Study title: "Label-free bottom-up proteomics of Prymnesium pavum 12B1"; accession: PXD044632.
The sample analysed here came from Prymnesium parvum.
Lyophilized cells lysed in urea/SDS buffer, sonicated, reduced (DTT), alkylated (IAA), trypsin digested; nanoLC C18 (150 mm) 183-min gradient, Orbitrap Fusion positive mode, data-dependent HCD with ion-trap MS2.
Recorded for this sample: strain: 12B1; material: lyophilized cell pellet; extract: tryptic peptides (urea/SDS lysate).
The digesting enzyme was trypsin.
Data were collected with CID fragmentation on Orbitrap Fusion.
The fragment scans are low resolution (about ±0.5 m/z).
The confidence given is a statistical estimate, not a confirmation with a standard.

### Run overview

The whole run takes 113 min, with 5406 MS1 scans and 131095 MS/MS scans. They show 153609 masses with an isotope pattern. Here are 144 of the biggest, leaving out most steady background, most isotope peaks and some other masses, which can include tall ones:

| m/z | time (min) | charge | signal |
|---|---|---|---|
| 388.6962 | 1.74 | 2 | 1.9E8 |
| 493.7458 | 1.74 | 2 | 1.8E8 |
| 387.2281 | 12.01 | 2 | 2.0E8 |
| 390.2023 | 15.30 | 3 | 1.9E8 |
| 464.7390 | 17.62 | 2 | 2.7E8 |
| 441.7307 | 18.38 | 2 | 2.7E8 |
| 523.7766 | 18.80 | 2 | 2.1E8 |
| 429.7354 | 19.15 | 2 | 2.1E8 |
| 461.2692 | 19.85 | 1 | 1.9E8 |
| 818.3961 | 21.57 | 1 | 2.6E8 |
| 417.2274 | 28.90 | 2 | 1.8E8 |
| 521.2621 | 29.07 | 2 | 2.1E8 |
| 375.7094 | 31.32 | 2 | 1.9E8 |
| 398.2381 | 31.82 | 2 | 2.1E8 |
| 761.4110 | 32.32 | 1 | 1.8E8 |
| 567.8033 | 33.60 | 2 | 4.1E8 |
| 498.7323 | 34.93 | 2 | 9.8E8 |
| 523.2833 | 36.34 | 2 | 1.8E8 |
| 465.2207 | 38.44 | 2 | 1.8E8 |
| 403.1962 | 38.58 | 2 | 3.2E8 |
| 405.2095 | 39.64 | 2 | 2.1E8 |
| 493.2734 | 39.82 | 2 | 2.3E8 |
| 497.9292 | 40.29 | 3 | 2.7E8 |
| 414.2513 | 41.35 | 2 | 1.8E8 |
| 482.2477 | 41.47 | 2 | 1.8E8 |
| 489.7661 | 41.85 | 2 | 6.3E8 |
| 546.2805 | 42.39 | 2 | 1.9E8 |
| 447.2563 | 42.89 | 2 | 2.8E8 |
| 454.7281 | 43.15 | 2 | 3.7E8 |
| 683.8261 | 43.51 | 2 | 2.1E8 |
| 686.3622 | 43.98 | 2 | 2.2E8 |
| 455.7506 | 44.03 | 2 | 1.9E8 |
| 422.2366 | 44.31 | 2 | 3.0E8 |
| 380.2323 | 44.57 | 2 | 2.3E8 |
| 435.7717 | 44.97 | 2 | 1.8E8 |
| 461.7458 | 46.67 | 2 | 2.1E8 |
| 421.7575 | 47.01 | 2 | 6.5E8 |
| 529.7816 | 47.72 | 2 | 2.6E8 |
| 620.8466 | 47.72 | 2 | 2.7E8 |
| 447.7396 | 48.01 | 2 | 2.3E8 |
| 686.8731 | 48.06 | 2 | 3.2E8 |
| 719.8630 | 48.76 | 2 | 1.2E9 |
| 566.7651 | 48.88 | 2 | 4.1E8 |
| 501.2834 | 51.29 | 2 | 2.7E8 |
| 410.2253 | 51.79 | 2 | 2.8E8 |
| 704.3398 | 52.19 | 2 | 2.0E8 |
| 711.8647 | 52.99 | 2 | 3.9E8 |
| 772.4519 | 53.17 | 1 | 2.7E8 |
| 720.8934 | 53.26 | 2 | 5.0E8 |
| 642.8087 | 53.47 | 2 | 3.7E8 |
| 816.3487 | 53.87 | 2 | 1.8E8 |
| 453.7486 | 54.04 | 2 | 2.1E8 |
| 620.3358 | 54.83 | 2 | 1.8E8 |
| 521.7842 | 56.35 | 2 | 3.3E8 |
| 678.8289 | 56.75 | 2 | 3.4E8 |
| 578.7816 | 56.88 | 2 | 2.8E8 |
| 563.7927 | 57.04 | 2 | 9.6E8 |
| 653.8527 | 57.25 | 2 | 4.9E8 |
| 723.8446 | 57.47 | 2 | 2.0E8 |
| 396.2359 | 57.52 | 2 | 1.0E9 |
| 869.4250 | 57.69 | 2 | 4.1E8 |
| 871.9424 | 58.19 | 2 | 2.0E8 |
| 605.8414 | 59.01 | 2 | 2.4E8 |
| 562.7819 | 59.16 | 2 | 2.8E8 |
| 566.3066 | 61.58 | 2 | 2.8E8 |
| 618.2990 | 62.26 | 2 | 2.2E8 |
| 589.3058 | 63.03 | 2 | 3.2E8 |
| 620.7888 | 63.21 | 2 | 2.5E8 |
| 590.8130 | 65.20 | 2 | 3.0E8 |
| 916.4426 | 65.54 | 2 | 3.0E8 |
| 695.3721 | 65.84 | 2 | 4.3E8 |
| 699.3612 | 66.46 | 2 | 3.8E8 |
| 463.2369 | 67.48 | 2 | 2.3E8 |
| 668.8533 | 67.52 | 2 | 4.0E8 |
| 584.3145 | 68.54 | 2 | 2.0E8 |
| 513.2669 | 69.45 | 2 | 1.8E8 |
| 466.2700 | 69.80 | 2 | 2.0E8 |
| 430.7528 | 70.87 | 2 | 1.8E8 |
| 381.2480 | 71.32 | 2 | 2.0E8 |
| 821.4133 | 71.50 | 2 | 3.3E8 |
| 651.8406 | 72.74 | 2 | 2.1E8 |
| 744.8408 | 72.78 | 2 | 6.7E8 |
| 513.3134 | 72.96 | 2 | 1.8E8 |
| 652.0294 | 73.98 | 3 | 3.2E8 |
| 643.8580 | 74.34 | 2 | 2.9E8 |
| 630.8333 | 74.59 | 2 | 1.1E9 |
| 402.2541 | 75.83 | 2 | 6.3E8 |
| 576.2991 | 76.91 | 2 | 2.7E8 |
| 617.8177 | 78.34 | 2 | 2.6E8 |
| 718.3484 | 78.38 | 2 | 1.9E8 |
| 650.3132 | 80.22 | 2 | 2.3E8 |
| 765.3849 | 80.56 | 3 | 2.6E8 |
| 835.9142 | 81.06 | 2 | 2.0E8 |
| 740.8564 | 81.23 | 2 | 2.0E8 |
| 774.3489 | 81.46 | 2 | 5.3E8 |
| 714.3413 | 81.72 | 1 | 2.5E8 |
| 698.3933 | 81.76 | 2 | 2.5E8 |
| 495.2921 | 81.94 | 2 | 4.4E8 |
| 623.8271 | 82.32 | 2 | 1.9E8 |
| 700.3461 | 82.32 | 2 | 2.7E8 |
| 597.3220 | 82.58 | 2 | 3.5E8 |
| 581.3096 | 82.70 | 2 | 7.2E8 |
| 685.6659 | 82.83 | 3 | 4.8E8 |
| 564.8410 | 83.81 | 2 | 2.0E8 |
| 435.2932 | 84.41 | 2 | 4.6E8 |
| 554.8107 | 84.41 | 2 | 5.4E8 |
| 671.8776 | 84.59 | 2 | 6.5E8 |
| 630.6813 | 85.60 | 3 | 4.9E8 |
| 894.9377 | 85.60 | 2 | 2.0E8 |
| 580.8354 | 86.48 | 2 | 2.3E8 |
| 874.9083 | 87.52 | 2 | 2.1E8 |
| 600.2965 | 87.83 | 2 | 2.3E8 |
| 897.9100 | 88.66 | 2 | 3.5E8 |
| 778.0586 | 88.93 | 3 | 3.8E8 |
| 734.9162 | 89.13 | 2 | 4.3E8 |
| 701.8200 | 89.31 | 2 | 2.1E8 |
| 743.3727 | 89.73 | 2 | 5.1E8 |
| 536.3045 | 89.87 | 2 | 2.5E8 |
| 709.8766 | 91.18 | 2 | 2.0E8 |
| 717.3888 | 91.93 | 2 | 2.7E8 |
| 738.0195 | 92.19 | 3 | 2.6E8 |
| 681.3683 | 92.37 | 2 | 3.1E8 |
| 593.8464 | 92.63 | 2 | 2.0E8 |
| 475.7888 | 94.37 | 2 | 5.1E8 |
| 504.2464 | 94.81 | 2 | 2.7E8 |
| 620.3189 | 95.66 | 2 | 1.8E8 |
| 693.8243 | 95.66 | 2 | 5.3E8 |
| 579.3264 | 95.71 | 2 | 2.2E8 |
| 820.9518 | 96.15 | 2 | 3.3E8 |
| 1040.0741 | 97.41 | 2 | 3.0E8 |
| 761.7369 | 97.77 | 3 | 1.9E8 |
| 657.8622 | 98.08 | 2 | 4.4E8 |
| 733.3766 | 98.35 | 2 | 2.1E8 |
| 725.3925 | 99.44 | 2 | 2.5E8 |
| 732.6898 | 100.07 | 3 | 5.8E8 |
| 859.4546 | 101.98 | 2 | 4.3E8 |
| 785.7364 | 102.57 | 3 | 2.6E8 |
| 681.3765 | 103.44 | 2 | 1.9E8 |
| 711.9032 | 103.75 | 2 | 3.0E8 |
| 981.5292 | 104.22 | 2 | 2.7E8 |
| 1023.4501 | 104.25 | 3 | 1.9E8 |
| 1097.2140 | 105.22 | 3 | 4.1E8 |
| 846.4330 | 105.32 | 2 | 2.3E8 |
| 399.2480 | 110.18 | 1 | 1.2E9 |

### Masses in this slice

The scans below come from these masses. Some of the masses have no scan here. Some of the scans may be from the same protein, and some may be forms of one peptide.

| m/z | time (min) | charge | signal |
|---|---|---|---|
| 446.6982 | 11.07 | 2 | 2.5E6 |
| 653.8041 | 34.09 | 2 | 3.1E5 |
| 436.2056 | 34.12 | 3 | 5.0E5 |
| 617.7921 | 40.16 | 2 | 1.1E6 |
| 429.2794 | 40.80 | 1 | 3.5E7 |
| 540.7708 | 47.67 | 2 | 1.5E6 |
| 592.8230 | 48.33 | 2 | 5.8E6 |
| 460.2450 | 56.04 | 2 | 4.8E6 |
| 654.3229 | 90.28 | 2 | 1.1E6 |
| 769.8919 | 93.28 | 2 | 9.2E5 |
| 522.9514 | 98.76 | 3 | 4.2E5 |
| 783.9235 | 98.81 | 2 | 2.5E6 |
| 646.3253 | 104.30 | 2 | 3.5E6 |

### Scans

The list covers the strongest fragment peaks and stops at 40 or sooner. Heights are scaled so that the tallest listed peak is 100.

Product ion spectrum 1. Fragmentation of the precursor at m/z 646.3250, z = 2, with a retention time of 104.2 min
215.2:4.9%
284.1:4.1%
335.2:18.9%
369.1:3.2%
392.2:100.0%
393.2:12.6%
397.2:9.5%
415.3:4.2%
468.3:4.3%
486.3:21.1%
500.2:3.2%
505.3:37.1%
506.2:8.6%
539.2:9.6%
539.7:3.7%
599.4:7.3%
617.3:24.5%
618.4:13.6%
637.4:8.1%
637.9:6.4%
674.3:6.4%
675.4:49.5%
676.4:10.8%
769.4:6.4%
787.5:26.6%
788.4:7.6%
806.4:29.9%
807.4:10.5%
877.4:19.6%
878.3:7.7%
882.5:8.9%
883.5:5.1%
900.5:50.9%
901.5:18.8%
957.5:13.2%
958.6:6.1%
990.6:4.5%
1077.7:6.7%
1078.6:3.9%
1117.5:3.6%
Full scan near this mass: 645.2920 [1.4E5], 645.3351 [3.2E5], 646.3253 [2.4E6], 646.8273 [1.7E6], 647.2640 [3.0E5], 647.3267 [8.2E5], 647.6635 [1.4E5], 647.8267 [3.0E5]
Sequence: DVSLAMGLLGC[Carbamidomethyl]R 99%
Ions assigned: b2 at 215.2, b3-H2O at 284.1, y2 at 335.2, y3 at 392.2, y3 iso1 at 393.2, b4-H2O at 397.2, b4 at 415.3, b5-H2O at 468.3, b5 at 486.3, y4 at 505.3, y4 iso1 at 506.2, y10^2 at 539.2, b6-H2O at 599.4, b6 at 617.3, y5 at 618.4, prec-H2O^2 at 637.4, b7 at 674.3, y6 at 675.4, y6 iso1 at 676.4, b8-H2O at 769.4, b8 at 787.5, y7 at 806.4, y7 iso1 at 807.4, y8 at 877.4, y8 iso1 at 878.3, b9-H2O at 882.5, b9-H2O iso1 at 883.5, b9 at 900.5, b9 iso1 at 901.5, b10 at 957.5, b10 iso1 at 958.6, y9 at 990.6, y10 at 1077.7, y10 iso1 at 1078.6, b11 at 1117.5

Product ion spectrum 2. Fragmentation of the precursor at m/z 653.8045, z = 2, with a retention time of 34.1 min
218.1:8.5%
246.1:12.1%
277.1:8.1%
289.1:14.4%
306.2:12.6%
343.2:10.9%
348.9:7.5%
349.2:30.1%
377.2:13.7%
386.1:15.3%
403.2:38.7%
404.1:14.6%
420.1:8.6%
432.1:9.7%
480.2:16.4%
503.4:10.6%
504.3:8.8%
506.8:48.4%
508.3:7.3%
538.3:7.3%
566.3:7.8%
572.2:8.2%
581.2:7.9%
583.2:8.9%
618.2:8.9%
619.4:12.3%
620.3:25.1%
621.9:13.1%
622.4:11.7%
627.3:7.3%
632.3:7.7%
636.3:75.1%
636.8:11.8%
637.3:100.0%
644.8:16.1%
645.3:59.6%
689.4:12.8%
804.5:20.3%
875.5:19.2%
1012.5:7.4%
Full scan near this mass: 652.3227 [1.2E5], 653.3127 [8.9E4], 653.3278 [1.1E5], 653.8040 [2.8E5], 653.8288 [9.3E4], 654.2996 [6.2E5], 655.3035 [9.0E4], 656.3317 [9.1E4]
Sequence: M[Oxidation]FHADGEIATAK 99%
Ions assigned: y2 at 218.1, b2-H2O at 277.1, b3 at 432.1, y5 at 503.4, y10^2 at 506.8, b5 at 618.2, y6 at 632.3, prec-H2O^2 at 645.3, y7 at 689.4, y8 at 804.5, y9 at 875.5, y10 at 1012.5

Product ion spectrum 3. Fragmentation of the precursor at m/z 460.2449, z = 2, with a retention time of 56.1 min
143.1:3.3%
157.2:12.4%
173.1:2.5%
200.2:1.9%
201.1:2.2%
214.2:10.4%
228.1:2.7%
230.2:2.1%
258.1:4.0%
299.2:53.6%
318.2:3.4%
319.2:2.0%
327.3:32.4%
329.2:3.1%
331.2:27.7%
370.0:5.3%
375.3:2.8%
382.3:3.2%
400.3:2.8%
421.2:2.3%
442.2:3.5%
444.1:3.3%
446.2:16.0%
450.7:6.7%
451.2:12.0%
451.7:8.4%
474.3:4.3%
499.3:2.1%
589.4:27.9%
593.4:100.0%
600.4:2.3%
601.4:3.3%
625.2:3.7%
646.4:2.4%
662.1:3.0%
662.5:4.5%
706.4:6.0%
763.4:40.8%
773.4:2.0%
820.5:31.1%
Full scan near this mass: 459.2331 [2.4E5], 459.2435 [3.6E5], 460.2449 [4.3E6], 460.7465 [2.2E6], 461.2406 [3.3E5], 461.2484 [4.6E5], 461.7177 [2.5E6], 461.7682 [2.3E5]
Sequence: VGGIFDPSK 99%
Ions assigned: b2 at 157.2, b3 at 214.2, a4 at 299.2, b4 at 327.3, y3 at 331.2, y7^2 at 382.3, y4 at 446.2, prec-H2O^2 at 451.2, b5 at 474.3, b6 at 589.4, y5 at 593.4, y6 at 706.4, y7 at 763.4, b8 at 773.4, y8 at 820.5

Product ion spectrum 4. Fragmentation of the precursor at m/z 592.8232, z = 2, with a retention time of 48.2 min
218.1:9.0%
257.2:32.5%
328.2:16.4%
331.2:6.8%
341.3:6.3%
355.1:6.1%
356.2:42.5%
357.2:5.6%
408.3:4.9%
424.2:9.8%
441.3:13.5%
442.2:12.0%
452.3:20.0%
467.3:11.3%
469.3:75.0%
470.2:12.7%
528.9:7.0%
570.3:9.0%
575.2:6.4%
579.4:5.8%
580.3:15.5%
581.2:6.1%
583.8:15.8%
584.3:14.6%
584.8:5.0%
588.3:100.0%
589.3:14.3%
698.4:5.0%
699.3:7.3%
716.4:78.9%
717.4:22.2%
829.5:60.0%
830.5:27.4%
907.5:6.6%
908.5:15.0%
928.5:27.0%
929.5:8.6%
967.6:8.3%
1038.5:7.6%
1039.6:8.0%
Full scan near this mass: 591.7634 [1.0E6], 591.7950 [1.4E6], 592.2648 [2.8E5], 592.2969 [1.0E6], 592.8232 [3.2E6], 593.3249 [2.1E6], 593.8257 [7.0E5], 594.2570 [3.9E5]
Sequence: AGQVLQPC[Carbamidomethyl]LAK 99%
Ions assigned: y2 at 218.1, b3 at 257.2, a4 at 328.2, y3 at 331.2, b4 at 356.2, b4 iso1 at 357.2, a5 at 441.3, b5-NH3 at 452.3, b5 at 469.3, b5 iso1 at 470.2, y9^2 at 528.9, y5-H2O at 570.3, b6-H2O at 579.4, b6-NH3 at 580.3, b6-NH3 iso1 at 581.2, prec-H2O^2 at 583.8, y5 at 588.3, y5 iso1 at 589.3, y6-H2O at 698.4, y6-NH3 at 699.3, y6 at 716.4, y6 iso1 at 717.4, y7 at 829.5, y7 iso1 at 830.5, y8 at 928.5, y8 iso1 at 929.5, b9 at 967.6, b10 at 1038.5, y9-NH3 at 1039.6

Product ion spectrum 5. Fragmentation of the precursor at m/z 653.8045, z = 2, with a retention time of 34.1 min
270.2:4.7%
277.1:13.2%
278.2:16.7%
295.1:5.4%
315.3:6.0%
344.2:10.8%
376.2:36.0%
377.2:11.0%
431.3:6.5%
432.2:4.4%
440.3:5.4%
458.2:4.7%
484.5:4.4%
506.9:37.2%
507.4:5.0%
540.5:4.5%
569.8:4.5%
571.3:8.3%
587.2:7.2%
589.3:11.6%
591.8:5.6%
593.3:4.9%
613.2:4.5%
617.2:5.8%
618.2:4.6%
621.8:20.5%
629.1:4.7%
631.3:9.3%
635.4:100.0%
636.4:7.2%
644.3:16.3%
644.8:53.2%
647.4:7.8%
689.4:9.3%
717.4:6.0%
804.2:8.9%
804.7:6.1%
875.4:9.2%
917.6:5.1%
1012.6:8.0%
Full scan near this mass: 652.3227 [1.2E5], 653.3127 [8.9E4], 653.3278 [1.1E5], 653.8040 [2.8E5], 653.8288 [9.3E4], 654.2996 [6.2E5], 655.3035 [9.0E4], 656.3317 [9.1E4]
The same precursor as scan 2 and at about the same time. The peaks in common include scan 2's y7, y9, y10 and y10^2.
Sequence: M[Oxidation]FHADGEIATAK 90%
Ions assigned: b2-H2O at 277.1, b2 at 295.1, y10^2 at 506.9, y11-H2O^2 at 571.3, prec-H2O^2 at 644.8, a6 at 647.4, y7 at 689.4, b7 or y8 at 804.2, y9 at 875.4, b8 at 917.6, y10 at 1012.6

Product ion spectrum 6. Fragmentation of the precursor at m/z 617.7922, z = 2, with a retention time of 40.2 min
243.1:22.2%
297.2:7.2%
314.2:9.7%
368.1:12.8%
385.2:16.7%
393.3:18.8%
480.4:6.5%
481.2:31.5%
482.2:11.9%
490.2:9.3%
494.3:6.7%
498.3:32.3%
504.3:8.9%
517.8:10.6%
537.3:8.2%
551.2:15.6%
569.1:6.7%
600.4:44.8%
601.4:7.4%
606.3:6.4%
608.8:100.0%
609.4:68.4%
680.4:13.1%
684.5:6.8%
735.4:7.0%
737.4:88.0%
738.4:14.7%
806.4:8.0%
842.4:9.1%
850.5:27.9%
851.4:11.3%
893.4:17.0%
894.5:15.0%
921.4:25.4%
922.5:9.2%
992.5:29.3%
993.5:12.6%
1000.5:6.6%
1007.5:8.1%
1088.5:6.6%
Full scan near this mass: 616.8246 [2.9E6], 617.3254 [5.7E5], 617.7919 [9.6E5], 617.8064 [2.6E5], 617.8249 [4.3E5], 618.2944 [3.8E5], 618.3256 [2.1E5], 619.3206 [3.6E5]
Sequence: NGAAALGEGTSMR 99%
Ions assigned: b3 at 243.1, b4-NH3 at 297.2, b4 at 314.2, b5-NH3 at 368.1, b5 at 385.2, y3 at 393.3, b6-H2O at 480.4, b6-NH3 at 481.2, b6-NH3 iso1 at 482.2, y4 at 494.3, b6 at 498.3, b7-H2O at 537.3, y5 at 551.2, prec-H2O^2 at 608.8, y6 at 680.4, b8 at 684.5, y7 at 737.4, y7 iso1 at 738.4, b10 at 842.4, y8 at 850.5, y8 iso1 at 851.4, y9 at 921.4, y9 iso1 at 922.5, y10 at 992.5, y10 iso1 at 993.5

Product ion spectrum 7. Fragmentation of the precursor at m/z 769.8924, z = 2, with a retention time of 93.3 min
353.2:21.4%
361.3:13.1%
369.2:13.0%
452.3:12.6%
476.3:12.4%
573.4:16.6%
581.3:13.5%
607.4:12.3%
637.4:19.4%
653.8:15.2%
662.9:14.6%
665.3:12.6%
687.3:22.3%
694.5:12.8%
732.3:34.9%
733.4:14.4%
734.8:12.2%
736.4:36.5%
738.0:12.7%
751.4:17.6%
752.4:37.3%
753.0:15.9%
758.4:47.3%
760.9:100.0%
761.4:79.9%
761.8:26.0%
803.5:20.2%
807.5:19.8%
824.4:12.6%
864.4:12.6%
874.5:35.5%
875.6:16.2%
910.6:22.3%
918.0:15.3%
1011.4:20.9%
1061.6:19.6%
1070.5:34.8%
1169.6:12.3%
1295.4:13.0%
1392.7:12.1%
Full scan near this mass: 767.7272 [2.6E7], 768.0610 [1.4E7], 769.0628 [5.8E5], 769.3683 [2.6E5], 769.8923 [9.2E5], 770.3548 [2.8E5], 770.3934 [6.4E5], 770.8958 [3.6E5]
Sequence: AYLFGLAAGGEAGVDK 90%
Ions assigned: y3 at 361.3, a6 at 637.4, b6 at 665.3, y8 at 732.3, y8 iso1 at 733.4, b7 at 736.4, prec-H2O^2 at 760.9, y9 at 803.5, b8 at 807.5, b9 at 864.4, y10 at 874.5, y10 iso1 at 875.6, b15 at 1392.7

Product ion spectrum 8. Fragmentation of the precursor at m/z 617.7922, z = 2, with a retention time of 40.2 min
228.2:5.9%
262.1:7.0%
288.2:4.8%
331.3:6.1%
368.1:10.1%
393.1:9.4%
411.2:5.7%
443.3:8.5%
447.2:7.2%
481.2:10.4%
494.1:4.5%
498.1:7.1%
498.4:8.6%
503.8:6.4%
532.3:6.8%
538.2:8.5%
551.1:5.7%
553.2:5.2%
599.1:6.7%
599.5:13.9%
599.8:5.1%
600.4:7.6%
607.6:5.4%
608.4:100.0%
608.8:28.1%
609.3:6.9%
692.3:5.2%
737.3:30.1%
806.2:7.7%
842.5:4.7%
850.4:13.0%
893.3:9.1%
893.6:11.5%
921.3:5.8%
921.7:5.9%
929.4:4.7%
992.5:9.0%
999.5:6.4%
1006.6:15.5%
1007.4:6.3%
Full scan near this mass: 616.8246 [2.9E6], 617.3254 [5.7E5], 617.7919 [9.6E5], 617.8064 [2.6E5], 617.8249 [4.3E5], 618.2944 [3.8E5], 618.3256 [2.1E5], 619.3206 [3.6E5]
Same precursor as scan 6 and at about the same time. Shared peaks include that scan's b10, y3, y4, y5, y7, y8, y9 and y10.
Sequence: NGAAALGEGTSMR 98%
Ions assigned: y2-H2O at 288.2, b5-NH3 at 368.1, y3 at 393.1, b6-NH3 at 481.2, y4 at 494.1, b6 at 498.4, y11^2 at 532.3, b7-NH3 at 538.2, y5 at 551.1, prec-H2O^2 at 608.4, y7 at 737.3, b10 at 842.5, y8 at 850.4, y9 at 921.3, b11 at 929.4, y10 at 992.5

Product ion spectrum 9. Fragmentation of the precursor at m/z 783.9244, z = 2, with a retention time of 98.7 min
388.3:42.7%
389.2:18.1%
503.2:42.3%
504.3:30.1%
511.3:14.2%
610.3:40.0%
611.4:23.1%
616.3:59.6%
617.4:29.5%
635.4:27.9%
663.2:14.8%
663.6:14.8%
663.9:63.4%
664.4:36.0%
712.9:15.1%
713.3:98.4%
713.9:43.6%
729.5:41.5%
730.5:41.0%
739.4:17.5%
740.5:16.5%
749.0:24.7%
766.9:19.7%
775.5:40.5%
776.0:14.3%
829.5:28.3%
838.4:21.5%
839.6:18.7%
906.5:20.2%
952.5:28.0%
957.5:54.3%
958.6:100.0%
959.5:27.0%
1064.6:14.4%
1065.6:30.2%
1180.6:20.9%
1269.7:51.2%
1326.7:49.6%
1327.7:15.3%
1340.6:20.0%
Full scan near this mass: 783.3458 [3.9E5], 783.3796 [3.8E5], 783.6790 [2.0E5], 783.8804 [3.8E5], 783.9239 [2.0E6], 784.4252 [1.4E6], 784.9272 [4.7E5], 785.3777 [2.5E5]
Sequence: AAVGPDVEVILDGGVR 99%
Ions assigned: y4 at 388.3, y5 at 503.2, b6 at 511.3, b7 at 610.3, y6 at 616.3, y6 iso1 at 617.4, y13^2 at 663.6, y14^2 at 713.3, y7 at 729.5, b8 at 739.4, b9 at 838.4, y9 at 957.5, b11 at 1064.6

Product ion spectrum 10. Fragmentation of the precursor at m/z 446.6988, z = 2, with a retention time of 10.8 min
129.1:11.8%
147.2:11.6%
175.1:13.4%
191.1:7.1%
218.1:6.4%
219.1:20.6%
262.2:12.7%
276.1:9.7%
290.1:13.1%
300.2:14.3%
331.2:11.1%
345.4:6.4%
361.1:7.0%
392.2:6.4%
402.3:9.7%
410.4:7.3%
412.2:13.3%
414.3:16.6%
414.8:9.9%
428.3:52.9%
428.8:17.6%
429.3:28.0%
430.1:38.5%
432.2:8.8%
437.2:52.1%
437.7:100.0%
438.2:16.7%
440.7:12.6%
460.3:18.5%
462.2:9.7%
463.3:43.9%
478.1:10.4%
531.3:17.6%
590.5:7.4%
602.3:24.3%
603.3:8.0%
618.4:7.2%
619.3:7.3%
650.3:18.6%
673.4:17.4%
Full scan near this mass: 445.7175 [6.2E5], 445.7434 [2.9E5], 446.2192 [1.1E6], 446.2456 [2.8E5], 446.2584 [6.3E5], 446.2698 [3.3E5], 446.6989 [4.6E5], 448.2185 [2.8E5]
Sequence: GADSVAC[Carbamidomethyl]GR 99%
Ions assigned: b2 at 129.1, y1 at 175.1, b4 at 331.2, y3 at 392.2, a5 at 402.3, b5-H2O at 412.2, b5 at 430.1, prec-H2O^2 at 437.7, y4 at 463.3

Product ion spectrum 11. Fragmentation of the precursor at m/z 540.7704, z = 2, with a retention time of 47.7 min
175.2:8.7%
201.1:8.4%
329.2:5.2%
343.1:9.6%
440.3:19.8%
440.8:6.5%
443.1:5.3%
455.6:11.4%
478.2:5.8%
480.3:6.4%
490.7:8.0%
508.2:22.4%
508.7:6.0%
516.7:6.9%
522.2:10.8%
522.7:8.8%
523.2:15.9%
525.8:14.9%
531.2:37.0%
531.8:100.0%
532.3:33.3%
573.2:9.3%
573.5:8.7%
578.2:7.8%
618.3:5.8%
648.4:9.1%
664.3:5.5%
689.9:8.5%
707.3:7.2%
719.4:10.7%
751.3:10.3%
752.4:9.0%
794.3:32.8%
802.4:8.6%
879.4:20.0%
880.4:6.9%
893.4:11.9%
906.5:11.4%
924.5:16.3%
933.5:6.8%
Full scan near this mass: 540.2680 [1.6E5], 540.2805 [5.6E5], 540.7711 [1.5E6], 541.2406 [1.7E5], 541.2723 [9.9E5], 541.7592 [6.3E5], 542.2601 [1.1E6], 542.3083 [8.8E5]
Sequence: RM[Oxidation]GM[Oxidation]RLER 40%
Ions assigned: y1 at 175.2, b3-H2O at 343.1, a4 at 480.3, b4 at 508.2, prec-H2O^2 at 531.8, y4 at 573.5, b5 at 664.3, b7 at 906.5, y7 at 924.5

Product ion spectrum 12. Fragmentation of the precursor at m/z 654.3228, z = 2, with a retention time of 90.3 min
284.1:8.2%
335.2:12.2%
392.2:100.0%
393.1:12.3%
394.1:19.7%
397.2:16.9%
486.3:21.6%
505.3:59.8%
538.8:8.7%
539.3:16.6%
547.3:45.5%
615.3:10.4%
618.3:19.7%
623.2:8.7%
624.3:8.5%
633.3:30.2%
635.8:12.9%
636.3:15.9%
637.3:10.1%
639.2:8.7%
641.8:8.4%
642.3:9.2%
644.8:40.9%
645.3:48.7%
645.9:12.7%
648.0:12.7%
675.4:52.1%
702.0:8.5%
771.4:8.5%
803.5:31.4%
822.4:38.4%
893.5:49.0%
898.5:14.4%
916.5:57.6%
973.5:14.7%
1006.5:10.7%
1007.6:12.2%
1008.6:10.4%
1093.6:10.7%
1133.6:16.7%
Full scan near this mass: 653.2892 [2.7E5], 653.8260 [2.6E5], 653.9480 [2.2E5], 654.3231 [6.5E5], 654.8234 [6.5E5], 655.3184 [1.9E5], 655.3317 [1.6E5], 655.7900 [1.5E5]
Compared with scan 1, the neutral mass is about 16.00 Da heavier. Recurring here: scan 1's b5, y2, y3, y4, y5 and y6. Shifted by that mass: scan 1's b6 to 633.3, b8 to 803.5, b9 to 916.5, b10 to 973.5, b11 to 1133.6.
Sequence: DVSLAM[Oxidation]GLLGC[Carbamidomethyl]R 99%
Ions assigned: b3-H2O at 284.1, y2 at 335.2, y3 at 392.2, y3 iso1 at 393.1, b4-H2O at 397.2, b5 at 486.3, y4 at 505.3, y10^2 at 547.3, b6-H2O at 615.3, y5 at 618.3, b6 at 633.3, prec-H2O^2 at 645.3, y6 at 675.4, b8 at 803.5, y7 at 822.4, y8 at 893.5, b9-H2O at 898.5, b9 at 916.5, b10 at 973.5, y9 at 1006.5, y10 at 1093.6, b11 at 1133.6

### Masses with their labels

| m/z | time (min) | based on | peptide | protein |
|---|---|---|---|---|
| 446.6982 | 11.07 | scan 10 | GADSVAC[Carbamidomethyl]GR | FMN hydroxy acid dehydrogenase domain-containing protein (A0AB34ILC0) |
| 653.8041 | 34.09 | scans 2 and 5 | M[Oxidation]FHADGEIATAK | FMN hydroxy acid dehydrogenase domain-containing protein (A0AB34ILC0) |
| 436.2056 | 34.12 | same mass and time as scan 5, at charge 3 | M[Oxidation]FHADGEIATAK | FMN hydroxy acid dehydrogenase domain-containing protein (A0AB34ILC0) |
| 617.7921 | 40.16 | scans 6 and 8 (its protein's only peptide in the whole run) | NGAAALGEGTSMR | Glycolipid transfer protein domain-containing protein (A0AB34IG31) (rests on one peptide) |
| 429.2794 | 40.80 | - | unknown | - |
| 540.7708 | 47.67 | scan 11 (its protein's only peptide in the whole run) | RM[Oxidation]GM[Oxidation]RLER (only a guess) | TBC1 domain family member 31 (A0AB34JV69), if the peptide is right (rests on one peptide) |
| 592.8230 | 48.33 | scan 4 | AGQVLQPC[Carbamidomethyl]LAK | FMN hydroxy acid dehydrogenase domain-containing protein (A0AB34ILC0) |
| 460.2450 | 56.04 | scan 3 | VGGIFDPSK | FMN hydroxy acid dehydrogenase domain-containing protein (A0AB34ILC0) |
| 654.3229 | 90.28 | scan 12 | DVSLAM[Oxidation]GLLGC[Carbamidomethyl]R | FMN hydroxy acid dehydrogenase domain-containing protein (A0AB34ILC0) |
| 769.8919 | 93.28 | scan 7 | AYLFGLAAGGEAGVDK | FMN hydroxy acid dehydrogenase domain-containing protein (A0AB34ILC0) |
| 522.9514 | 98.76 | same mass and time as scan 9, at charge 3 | AAVGPDVEVILDGGVR | FMN hydroxy acid dehydrogenase domain-containing protein (A0AB34ILC0) |
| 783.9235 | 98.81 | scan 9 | AAVGPDVEVILDGGVR | FMN hydroxy acid dehydrogenase domain-containing protein (A0AB34ILC0) |
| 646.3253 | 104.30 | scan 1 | DVSLAMGLLGC[Carbamidomethyl]R | FMN hydroxy acid dehydrogenase domain-containing protein (A0AB34ILC0) |

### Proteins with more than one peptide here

- Scans 1, 2, 3, 4, 5, 7, 9, 10 and 12: 7 peptides of FMN hydroxy acid dehydrogenase domain-containing protein (AB1Y20_012453, A0AB34ILC0). These scans cover residues 214-225, 426-441, 453-477, 485-496 and 519-538 of its 538 residues.